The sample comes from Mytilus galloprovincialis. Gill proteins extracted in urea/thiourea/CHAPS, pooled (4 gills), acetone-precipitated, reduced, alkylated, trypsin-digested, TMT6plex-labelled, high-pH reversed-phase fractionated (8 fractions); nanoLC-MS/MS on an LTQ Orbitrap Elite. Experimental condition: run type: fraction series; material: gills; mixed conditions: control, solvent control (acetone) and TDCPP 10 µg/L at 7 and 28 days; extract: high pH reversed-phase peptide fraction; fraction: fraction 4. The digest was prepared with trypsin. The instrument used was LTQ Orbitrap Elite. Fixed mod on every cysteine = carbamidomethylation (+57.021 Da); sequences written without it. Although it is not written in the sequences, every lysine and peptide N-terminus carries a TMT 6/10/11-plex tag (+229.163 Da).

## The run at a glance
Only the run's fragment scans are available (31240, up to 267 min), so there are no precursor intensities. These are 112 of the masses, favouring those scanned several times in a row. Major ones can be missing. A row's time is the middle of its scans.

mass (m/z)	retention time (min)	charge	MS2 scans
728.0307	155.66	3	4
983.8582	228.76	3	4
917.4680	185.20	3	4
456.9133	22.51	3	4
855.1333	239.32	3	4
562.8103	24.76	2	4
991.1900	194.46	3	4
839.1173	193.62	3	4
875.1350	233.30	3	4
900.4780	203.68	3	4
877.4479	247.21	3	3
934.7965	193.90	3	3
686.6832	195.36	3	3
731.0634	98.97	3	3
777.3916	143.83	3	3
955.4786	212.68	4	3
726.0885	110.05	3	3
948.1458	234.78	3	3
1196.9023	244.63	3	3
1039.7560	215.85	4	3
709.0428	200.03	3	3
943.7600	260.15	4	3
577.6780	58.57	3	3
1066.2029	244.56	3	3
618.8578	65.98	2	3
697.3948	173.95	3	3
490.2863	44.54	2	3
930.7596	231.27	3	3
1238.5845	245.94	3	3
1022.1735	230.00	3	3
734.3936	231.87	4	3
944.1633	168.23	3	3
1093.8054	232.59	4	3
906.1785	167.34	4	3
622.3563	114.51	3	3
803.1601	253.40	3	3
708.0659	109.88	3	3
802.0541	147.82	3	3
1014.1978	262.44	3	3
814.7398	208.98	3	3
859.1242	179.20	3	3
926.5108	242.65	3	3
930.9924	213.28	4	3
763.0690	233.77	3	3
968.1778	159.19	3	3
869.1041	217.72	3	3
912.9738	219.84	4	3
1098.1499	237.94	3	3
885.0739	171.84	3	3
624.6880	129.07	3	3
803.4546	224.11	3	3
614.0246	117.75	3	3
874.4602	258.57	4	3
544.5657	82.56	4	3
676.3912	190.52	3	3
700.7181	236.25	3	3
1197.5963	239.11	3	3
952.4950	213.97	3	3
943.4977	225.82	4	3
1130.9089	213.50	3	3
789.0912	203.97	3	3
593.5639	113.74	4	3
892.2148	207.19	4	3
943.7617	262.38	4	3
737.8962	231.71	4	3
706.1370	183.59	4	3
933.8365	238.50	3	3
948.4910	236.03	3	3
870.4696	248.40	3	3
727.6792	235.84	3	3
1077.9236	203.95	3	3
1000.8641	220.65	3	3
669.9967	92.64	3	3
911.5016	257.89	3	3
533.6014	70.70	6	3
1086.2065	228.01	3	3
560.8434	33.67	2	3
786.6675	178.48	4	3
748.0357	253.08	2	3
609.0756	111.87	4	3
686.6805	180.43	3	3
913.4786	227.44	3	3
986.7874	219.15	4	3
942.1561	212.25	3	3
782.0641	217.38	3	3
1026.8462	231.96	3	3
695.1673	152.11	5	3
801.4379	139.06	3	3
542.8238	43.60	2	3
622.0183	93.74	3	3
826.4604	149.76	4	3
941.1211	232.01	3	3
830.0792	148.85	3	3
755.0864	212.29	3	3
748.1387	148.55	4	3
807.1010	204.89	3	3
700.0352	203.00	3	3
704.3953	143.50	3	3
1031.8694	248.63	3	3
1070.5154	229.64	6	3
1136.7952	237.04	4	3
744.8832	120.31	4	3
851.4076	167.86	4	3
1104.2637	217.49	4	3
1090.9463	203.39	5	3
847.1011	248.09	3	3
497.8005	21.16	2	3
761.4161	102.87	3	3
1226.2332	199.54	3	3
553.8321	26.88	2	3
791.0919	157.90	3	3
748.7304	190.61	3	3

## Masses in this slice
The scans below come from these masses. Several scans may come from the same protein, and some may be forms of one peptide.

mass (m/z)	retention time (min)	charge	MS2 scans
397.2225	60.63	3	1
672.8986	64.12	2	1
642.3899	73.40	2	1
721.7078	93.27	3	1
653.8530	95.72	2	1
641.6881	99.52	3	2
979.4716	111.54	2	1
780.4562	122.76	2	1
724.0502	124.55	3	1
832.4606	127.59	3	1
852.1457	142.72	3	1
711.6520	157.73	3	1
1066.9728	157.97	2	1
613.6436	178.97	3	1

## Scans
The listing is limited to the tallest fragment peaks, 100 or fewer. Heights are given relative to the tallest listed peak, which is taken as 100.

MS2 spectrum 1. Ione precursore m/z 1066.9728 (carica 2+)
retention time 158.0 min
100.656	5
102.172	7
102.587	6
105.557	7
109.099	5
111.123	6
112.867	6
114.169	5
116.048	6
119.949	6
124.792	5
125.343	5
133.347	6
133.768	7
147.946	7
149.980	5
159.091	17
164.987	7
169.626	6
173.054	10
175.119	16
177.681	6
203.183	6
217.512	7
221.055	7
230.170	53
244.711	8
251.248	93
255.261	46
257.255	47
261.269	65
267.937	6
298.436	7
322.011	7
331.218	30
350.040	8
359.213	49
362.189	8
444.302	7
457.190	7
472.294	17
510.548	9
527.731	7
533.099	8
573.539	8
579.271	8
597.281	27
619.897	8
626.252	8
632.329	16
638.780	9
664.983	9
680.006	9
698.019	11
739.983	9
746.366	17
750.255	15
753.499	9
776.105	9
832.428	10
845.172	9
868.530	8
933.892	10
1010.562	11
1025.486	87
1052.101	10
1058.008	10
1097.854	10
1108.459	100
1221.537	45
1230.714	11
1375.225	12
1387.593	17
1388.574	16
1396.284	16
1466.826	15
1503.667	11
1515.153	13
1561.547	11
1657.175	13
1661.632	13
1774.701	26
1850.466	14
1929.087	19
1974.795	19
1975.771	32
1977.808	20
Top hit: ELCNSCDLWEQMYR - 99%
Source protein: F-box protein 36 (MGAL_10B004627, A0A8B6GJP2)
Peak annotations: Imm-W (159.091), y(1) (175.119), whole tag (230.170), a(1) (331.218), b(1) (359.213), a(2) (444.302), b(2) (472.294), y(4)-H2O (579.271), y(4) (597.281), b(3) (632.329), b(4) (746.366), y(7) (1025.486), b(7) (1108.459), b(8) (1221.537), y(10) (1387.593), y(12) (1661.632), y(13) (1774.701)

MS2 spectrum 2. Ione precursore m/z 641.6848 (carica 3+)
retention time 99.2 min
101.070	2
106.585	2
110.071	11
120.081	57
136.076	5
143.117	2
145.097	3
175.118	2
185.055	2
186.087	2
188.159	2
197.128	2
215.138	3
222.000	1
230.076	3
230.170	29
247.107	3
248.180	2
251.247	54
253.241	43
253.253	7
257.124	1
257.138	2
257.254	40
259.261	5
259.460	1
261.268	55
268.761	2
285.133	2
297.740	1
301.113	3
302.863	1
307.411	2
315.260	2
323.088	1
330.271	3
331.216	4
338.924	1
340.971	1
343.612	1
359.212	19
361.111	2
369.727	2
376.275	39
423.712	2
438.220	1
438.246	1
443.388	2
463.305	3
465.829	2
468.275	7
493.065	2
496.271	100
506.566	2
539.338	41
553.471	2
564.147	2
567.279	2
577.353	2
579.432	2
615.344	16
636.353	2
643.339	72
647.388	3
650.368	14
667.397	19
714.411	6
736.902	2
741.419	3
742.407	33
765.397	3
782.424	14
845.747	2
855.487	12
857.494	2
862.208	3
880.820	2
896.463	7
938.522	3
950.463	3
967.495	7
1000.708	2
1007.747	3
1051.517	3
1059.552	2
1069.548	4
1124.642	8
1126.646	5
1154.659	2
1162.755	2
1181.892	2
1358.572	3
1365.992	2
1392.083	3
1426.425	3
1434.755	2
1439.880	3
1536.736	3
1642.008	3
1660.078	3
Top hit: EHFVLTANDQYK - 99%
Source protein: Cilia- and flagella-associated protein 251 (MGAL_10B054401, A0A8B6G5Z8)
Peak annotations: Imm-Q (101.070), Imm-H (110.071), Imm-F (120.081), Imm-Y (136.076), int(AN) (186.087), int(LT-H2O) (197.128), int(LT) (215.138), int(ND) (230.076), whole tag (230.170), int(HF-CO) (257.138), int(HF) (285.133), int(AND) (301.113), a(1) (331.216), b(1) (359.212), y(1) (376.275), a(2) (468.275), b(2) (496.271), y(2) (539.338), a(3) (615.344), b(3) (643.339), y(3)-NH3 (650.368), y(3) (667.397), a(4) (714.411), b(4) (742.407), y(4)-NH3 (765.397), y(4) (782.424), b(5) (855.487), y(5) (896.463), b(6)-H2O (938.522), y(6) (967.495), y(7)-NH3 (1051.517)

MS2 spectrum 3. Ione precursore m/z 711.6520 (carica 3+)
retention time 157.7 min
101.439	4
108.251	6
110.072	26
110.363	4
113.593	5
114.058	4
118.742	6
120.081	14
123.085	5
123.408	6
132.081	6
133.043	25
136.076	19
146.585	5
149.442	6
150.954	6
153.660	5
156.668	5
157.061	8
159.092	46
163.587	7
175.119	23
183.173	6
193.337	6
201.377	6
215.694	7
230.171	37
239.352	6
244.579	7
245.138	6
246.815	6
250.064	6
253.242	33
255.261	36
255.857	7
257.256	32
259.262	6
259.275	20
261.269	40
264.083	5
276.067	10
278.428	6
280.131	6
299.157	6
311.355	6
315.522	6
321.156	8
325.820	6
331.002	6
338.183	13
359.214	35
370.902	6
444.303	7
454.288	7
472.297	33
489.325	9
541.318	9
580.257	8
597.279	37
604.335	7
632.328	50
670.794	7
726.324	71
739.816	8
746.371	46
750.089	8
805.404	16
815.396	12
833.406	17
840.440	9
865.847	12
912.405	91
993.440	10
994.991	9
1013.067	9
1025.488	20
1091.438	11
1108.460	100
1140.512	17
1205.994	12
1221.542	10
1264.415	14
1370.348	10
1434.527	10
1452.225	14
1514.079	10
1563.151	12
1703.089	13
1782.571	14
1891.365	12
Same neutral mass as scan 1, in a different charge state and at about the same time. Shared peaks include scan 1's b(2), b(3), b(4), b(7), b(8), y(1), y(4) and y(7).
Top hit: ELCNSCDLWEQMYR - 99%
Source protein: F-box protein 36 (MGAL_10B004627, A0A8B6GJP2)
Peak annotations: Imm-C(cam) (133.043), Imm-Y (136.076), Imm-W (159.092), y(1) (175.119), whole tag (230.171), int(CD) (276.067), y(2)-NH3 (321.156), y(2) (338.183), b(1) (359.214), a(2) (444.303), b(2)-H2O (454.288), b(2) (472.297), y(4)-NH3 (580.257), y(4) (597.279), a(3) (604.335), b(3) (632.328), y(5) (726.324), b(4) (746.371), a(5) (805.404), b(5)-H2O (815.396), b(5) (833.406), y(6) (912.405), b(6) (993.440), y(7) (1025.488), b(7)-NH3 (1091.438), b(7) (1108.460), y(8) (1140.512), b(8) (1221.542)

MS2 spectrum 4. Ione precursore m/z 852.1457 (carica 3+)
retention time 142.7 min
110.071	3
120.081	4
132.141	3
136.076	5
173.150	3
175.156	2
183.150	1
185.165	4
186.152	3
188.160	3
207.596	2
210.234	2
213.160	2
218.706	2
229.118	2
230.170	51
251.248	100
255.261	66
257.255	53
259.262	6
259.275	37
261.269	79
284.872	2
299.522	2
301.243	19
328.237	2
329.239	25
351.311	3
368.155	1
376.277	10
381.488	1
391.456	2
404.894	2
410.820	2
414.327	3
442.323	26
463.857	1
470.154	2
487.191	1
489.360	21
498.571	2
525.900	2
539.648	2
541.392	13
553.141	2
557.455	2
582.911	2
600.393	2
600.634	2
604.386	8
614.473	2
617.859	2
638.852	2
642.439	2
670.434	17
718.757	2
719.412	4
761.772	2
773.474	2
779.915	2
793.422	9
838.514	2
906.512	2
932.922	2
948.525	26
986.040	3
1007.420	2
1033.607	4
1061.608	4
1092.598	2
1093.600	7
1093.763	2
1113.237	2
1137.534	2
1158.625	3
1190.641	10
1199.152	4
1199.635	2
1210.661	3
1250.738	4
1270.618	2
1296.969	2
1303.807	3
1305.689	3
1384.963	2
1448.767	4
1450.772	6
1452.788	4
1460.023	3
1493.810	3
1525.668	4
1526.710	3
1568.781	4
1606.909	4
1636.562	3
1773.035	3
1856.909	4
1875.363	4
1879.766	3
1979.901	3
Top hit: VLVEYDLENSSKDDLK - 99%
Source protein: Cilia- and flagella-associated protein 251 (MGAL_10B054401, A0A8B6G5Z8)
Peak annotations: Imm-Y (136.076), whole tag (230.170), a(1) (301.243), b(1) (329.239), y(1) (376.277), a(2) (414.327), b(2) (442.323), y(2) (489.360), b(3) (541.392), y(3) (604.386), a(4) (642.439), b(4) (670.434), y(4) (719.412), b(6) (948.525), a(7) (1033.607), b(7) (1061.608), b(8) (1190.641), y(7) (1250.738), y(9) (1493.810), y(10) (1606.909)

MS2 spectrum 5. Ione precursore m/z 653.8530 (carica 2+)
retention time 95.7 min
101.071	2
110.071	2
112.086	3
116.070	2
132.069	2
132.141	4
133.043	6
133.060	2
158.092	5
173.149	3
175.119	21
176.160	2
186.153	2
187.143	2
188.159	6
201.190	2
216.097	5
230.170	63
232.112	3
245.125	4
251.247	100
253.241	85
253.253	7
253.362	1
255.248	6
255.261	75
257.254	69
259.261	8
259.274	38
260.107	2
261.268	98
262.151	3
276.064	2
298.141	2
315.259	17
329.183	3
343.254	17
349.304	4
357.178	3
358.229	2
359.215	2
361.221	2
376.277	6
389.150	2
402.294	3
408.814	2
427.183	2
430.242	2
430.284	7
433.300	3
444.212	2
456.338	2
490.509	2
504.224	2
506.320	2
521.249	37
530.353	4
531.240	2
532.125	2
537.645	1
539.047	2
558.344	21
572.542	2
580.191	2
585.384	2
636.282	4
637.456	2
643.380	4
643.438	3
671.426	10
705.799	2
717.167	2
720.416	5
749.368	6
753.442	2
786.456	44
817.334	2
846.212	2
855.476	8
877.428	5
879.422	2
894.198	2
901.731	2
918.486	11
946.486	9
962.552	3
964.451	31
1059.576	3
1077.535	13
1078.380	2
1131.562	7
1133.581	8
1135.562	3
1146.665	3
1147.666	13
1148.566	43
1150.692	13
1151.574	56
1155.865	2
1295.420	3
Top hit: LSQLDCVSR - 99%
Source protein: Adenylate kinase (MGAL_10B092028, A0A8B6H7L7)
Peak annotations: Imm-Q (101.071), Imm-R-NH3 (112.086), Imm-C(cam) (133.043), y(1)-NH3 (158.092), y(1) (175.119), whole tag (230.170), y(2)-NH3 (245.125), y(2) (262.151), a(1) (315.259), int(SQL) (329.183), b(1) (343.254), int(QLD) (357.178), y(3) (361.221), int(LDC) (389.150), a(2) (402.294), b(2) (430.284), int(SQLD) (444.212), y(4)-NH3 (504.224), y(4) (521.249), a(3) (530.353), b(3) (558.344), y(5) (636.282), a(4) (643.438), b(4) (671.426), y(6) (749.368), b(5) (786.456), a(6) (918.486), b(6) (946.486), y(8) (964.451)

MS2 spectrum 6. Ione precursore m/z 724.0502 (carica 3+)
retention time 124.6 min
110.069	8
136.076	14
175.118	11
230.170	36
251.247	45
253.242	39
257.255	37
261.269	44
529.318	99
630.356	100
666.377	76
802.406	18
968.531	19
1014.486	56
Top hit: AVEHLYTIPDGDPTGSLR - 90%
Source protein: RRM domain-containing protein (MGAL_10B082788, A0A8B6EEL2)
Peak annotations: Imm-Y (136.076), y(1) (175.118), whole tag (230.170), b(3) (529.318), y(6) (630.356), b(4) (666.377), y(8) (802.406), y(10) (1014.486)

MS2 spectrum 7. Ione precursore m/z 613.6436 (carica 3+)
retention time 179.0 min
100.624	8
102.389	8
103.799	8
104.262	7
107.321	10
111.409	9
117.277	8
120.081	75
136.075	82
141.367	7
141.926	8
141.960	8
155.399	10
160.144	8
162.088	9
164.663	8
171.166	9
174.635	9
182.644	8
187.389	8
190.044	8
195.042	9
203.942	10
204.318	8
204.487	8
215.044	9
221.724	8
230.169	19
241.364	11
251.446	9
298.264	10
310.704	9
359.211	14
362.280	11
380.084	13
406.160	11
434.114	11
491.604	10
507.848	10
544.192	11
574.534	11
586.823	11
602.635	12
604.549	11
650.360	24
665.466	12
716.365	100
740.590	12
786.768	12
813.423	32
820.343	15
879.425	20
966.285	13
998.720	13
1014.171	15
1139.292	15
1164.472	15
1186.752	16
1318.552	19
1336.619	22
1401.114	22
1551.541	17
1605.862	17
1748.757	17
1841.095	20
Top hit: ELEDYFYYAQIR - 80%
Source protein: Cilia- and flagella-associated protein 251 (MGAL_10B054401, A0A8B6G5Z8), if the peptide is right
Peak annotations: Imm-F (120.081), Imm-Y (136.075), whole tag (230.169), b(1) (359.211), y(5) (650.360), b(4) (716.365), y(6) (813.423), b(5) (879.425)

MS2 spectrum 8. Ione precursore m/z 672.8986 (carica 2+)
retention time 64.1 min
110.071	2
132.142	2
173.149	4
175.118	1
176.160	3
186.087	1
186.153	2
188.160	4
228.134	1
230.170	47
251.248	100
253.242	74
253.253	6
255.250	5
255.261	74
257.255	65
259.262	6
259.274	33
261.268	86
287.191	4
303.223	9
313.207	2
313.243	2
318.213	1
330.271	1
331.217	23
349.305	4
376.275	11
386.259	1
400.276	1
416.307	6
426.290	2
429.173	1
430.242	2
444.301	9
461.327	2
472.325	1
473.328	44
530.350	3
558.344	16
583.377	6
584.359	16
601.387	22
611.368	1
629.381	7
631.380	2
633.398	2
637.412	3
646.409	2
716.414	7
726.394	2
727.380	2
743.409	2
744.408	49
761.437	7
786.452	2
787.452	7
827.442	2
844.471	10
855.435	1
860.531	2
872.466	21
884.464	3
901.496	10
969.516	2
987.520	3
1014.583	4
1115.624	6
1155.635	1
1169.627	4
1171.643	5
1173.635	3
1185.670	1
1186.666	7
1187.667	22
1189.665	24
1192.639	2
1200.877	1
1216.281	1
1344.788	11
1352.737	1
Top hit: TINADQPK - 99%
Source protein: Adenylate kinase (MGAL_10B092028, A0A8B6H7L7)
Peak annotations: whole tag (230.170), a(1) (303.223), b(1) (331.217), y(1) (376.275), a(2) (416.307), b(2)-H2O (426.290), int(NADQ) (429.173), b(2) (444.301), y(2) (473.328), a(3) (530.350), b(3) (558.344), y(3)-H2O (583.377), y(3)-NH3 (584.359), y(3) (601.387), b(4)-H2O (611.368), b(4) (629.381), y(4) (716.414), b(5)-H2O (726.394), b(5)-NH3 (727.380), b(5) (744.408), y(5) (787.452), a(6) (844.471), b(6)-NH3 (855.435), b(6) (872.466), y(6)-NH3 (884.464), y(6) (901.496), b(7) (969.516), y(7) (1014.583), p (1344.788)

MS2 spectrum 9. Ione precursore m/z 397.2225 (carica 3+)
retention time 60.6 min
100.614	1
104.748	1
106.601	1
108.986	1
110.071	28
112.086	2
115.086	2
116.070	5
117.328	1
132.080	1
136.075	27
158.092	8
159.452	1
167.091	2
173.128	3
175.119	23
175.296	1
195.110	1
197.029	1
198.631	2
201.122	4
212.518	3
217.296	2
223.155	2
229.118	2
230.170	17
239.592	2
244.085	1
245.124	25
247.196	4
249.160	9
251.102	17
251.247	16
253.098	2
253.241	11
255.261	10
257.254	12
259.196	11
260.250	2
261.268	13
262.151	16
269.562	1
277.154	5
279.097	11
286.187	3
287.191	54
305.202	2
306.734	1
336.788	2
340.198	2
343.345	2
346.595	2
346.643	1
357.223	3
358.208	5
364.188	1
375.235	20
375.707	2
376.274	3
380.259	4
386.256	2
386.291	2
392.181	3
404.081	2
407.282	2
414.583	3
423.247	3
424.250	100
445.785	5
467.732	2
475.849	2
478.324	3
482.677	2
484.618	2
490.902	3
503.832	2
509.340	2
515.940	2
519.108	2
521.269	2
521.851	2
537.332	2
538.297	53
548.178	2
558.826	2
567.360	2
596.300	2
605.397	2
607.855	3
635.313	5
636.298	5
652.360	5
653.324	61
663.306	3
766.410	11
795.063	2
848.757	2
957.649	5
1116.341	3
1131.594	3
Top hit: GHIDYLSR - 99%
Source protein: F-box protein 36 (MGAL_10B004627, A0A8B6GJP2)
Peak annotations: Imm-H (110.071), Imm-R-NH3 (112.086), Imm-Y (136.075), y(1)-NH3 (158.092), int(LS-CO) (173.128), y(1) (175.119), int(LS) (201.122), int(ID) (229.118), whole tag (230.170), y(2)-NH3 (245.124), int(YL-CO) (249.160), int(DY-CO) (251.102), a(1) (259.196), y(2) (262.151), int(YL) (277.154), int(DY) (279.097), b(1) (287.191), y(3)-H2O (357.223), y(3)-NH3 (358.208), int(YLS) (364.188), y(3) (375.235), int(IDY) (392.181), b(2) (424.250), a(3) (509.340), y(4)-NH3 (521.269), b(3) (537.332), y(4) (538.297), y(5)-H2O (635.313), y(5)-NH3 (636.298), b(4) (652.360), y(5) (653.324), y(6) (766.410)

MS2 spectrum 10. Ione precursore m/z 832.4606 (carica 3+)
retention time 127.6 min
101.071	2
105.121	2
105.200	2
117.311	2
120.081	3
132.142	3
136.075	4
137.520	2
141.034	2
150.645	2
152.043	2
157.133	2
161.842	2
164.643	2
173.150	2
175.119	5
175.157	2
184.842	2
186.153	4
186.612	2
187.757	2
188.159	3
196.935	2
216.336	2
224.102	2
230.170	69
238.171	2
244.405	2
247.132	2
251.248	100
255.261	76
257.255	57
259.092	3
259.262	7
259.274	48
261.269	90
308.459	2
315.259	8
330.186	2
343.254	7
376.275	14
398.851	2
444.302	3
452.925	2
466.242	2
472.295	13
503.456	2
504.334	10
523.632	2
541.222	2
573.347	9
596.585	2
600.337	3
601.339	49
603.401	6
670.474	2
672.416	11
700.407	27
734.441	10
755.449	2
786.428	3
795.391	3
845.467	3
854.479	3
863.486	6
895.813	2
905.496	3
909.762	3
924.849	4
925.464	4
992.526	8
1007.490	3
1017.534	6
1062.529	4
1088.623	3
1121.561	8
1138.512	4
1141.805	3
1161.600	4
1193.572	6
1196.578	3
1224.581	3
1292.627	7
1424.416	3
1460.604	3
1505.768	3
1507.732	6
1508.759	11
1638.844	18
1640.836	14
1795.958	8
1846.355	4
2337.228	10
Top hit: LEEVPGYKEEEMVQK - 99%
Source protein: Adenylate kinase (MGAL_10B092028, A0A8B6H7L7)
Peak annotations: Imm-Q (101.071), Imm-Y (136.075), whole tag (230.170), a(1) (315.259), b(1) (343.254), y(1) (376.275), a(2) (444.302), b(2) (472.295), y(2) (504.334), a(3) (573.347), b(3) (601.339), y(3) (603.401), a(4) (672.416), b(4) (700.407), y(4) (734.441), y(5)-H2O (845.467), b(6) (854.479), y(5) (863.486), y(6) (992.526), b(7) (1017.534), y(7) (1121.561), y(11) (1795.958)

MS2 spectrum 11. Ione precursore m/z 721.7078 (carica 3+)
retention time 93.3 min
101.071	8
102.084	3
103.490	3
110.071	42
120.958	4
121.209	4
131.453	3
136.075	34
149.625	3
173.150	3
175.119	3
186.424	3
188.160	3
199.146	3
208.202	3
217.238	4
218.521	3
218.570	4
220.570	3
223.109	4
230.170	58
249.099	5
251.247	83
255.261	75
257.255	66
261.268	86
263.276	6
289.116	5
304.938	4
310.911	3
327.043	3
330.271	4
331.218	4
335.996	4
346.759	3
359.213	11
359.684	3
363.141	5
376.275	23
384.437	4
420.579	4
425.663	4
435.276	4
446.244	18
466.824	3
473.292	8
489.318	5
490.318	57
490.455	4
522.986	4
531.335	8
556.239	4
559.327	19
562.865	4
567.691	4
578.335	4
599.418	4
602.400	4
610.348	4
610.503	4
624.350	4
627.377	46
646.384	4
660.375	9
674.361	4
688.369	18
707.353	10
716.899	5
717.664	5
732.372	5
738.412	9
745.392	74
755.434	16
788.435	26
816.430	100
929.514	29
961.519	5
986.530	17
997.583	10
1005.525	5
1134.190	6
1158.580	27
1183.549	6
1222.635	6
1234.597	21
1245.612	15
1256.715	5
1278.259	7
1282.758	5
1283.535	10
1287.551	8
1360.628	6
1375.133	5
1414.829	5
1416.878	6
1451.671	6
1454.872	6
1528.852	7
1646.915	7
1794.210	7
Top hit: ESIEGAIGGN[Deamidated]SYQHNK - 98%
Source protein: Dynein light chain Tctex-type 1 (MGAL_10B064678, A0A8B6CNS6)
Peak annotations: Imm-Q (101.071), Imm-H (110.071), Imm-Y (136.075), whole tag (230.170), a(1) (331.218), b(1) (359.213), y(1) (376.275), b(2) (446.244), y(2)-NH3 (473.292), y(2) (490.318), a(3) (531.335), b(3) (559.327), y(3)-NH3 (610.348), y(3) (627.377), a(4) (660.375), b(4) (688.369), y(4)-NH3 (738.412), b(5) (745.392), y(4) (755.434), a(6) (788.435), b(6) (816.430), b(7) (929.514), b(8) (986.530), y(6) (1005.525), b(10) (1158.580), y(9) (1234.597), b(11) (1245.612)

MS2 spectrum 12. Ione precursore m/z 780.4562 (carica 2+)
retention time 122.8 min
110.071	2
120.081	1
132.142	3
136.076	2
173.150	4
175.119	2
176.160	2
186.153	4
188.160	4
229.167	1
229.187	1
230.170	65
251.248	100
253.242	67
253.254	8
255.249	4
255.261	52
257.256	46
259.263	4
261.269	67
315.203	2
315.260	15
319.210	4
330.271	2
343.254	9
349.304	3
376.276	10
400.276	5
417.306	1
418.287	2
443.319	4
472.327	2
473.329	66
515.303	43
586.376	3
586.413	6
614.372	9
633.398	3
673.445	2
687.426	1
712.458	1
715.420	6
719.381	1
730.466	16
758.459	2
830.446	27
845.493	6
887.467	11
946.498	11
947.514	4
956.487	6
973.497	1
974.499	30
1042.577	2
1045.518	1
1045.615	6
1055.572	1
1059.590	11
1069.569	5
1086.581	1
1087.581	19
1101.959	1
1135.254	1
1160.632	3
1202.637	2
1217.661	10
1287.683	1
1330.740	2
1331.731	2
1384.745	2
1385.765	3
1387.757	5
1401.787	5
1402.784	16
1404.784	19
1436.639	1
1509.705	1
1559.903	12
Top hit: IGDVTDGSLPK - 99%
Source protein: Uncharacterized protein (MGAL_10B035596, A0A8B6G9Y3)
Peak annotations: whole tag (230.170), a(1) (315.260), b(1) (343.254), y(1) (376.276), b(2) (400.276), y(2) (473.329), b(3) (515.303), a(4) (586.376), y(3) (586.413), b(4) (614.372), y(4) (673.445), a(5) (687.426), y(5)-H2O (712.458), b(5) (715.420), y(5) (730.466), b(6) (830.446), y(6) (845.493), b(7) (887.467), b(8)-H2O (956.487), b(8) (974.499), y(8) (1045.615), a(9) (1059.590), b(9)-H2O (1069.569), b(9) (1087.581), y(9) (1160.632), y(10) (1217.661), p (1559.903)

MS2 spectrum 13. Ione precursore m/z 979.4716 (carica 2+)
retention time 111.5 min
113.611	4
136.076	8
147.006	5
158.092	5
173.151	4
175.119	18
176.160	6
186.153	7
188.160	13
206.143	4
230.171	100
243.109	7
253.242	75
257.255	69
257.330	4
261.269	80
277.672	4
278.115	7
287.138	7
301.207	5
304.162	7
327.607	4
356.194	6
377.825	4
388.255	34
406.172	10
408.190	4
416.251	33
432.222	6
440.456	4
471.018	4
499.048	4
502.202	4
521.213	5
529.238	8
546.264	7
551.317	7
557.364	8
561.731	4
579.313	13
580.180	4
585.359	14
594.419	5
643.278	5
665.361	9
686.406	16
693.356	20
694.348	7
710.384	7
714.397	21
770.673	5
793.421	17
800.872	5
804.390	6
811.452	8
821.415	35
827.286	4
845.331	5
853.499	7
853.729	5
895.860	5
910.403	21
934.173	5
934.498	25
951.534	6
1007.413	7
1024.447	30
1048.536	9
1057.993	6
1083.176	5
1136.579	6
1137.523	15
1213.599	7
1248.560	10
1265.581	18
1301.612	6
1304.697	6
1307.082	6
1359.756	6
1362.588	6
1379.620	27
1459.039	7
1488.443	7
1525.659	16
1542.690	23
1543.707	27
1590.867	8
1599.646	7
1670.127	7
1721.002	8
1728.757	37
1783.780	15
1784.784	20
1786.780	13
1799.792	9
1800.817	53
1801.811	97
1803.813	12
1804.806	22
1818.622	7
Top hit: WYNQINSYNNQER - 99%
Source protein: Elongation factor 1-beta (MGAL_10B089654, A0A8B6H785)
Peak annotations: Imm-Y (136.076), y(1)-NH3 (158.092), y(1) (175.119), whole tag (230.171), y(2)-NH3 (287.138), y(2) (304.162), int(NQI) (356.194), a(1) (388.255), int(YNQ) (406.172), b(1) (416.251), y(3) (432.222), y(4)-NH3 (529.238), y(4) (546.264), a(2) (551.317), b(2) (579.313), y(5)-NH3 (643.278), a(3) (665.361), b(3) (693.356), a(4) (793.421), b(4)-NH3 (804.390), b(4) (821.415), y(7) (910.403), b(5) (934.498), y(8)-NH3 (1007.413), y(8) (1024.447), b(6) (1048.536), y(9) (1137.523), y(10)-NH3 (1248.560), y(10) (1265.581), y(11)-NH3 (1362.588), y(11) (1379.620), y(12)-NH3 (1525.659), y(12) (1542.690), y(12) M+1 (1543.707)

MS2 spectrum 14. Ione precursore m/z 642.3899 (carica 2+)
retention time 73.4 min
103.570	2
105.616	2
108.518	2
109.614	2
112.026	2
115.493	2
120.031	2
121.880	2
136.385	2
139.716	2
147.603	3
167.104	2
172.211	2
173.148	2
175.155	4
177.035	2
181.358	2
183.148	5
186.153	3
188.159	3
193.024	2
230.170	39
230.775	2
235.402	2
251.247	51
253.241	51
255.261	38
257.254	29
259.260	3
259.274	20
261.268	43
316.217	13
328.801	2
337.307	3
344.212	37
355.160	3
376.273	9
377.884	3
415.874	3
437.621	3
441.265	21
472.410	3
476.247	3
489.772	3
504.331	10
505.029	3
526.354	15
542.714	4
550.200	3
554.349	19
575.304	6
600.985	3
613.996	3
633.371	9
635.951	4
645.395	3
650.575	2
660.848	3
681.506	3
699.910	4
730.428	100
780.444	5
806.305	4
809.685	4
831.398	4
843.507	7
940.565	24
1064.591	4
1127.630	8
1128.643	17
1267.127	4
Top hit: NPIPEQK - 99%
Source protein: Uncharacterized protein (MGAL_10B035596, A0A8B6G9Y3)
Peak annotations: whole tag (230.170), a(1) (316.217), b(1) (344.212), int(PEQ) (355.160), y(1) (376.273), b(2) (441.265), y(2) (504.331), a(3) (526.354), b(3) (554.349), y(3) (633.371), y(4) (730.428), b(5) (780.444), y(5) (843.507), y(6) (940.565)

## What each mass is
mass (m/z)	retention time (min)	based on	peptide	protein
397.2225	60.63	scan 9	GHIDYLSR	F-box protein 36 (A0A8B6GJP2)
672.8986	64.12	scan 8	TINADQPK	Adenylate kinase (A0A8B6H7L7)
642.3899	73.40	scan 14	NPIPEQK	Uncharacterized protein (A0A8B6G9Y3)
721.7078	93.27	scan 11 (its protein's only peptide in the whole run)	ESIEGAIGGN[Deamidated]SYQHNK	Dynein light chain Tctex-type 1 (A0A8B6CNS6) (rests on one peptide)
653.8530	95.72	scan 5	LSQLDCVSR	Adenylate kinase (A0A8B6H7L7)
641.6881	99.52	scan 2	EHFVLTANDQYK	Cilia- and flagella-associated protein 251 (A0A8B6G5Z8)
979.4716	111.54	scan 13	WYNQINSYNNQER	Elongation factor 1-beta (A0A8B6H785)
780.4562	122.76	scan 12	IGDVTDGSLPK	Uncharacterized protein (A0A8B6G9Y3)
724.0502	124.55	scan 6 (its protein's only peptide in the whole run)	AVEHLYTIPDGDPTGSLR	RRM domain-containing protein (A0A8B6EEL2) (rests on one peptide)
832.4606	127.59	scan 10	LEEVPGYKEEEMVQK	Adenylate kinase (A0A8B6H7L7)
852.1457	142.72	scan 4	VLVEYDLENSSKDDLK	Cilia- and flagella-associated protein 251 (A0A8B6G5Z8)
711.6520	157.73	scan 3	ELCNSCDLWEQMYR	F-box protein 36 (A0A8B6GJP2)
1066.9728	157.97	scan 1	ELCNSCDLWEQMYR	F-box protein 36 (A0A8B6GJP2)
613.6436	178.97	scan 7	ELEDYFYYAQIR (uncertain)	Cilia- and flagella-associated protein 251 (A0A8B6G5Z8), if the peptide is right

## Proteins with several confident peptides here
- Scans 1, 3 and 9: 2 peptides of F-box protein 36 (MGAL_10B004627, A0A8B6GJP2). These scans cover residues 96-103 and 133-146 of its 187 residues.
- Scans 2 and 4: 2 peptides of Cilia- and flagella-associated protein 251 (MGAL_10B054401, A0A8B6G5Z8). These scans cover residues 726-741 and 766-777 of its 1086 residues. Scan 7 may belong here too.
- Scans 5, 8 and 10: 3 peptides of Adenylate kinase (MGAL_10B092028, A0A8B6H7L7). These scans cover residues 204-218, 239-246 and 340-348 of its 479 residues.
- Scans 12 and 14: 2 peptides of Uncharacterized protein (MGAL_10B035596, A0A8B6G9Y3). These scans cover residues 61-71 and 208-214 of its 215 residues.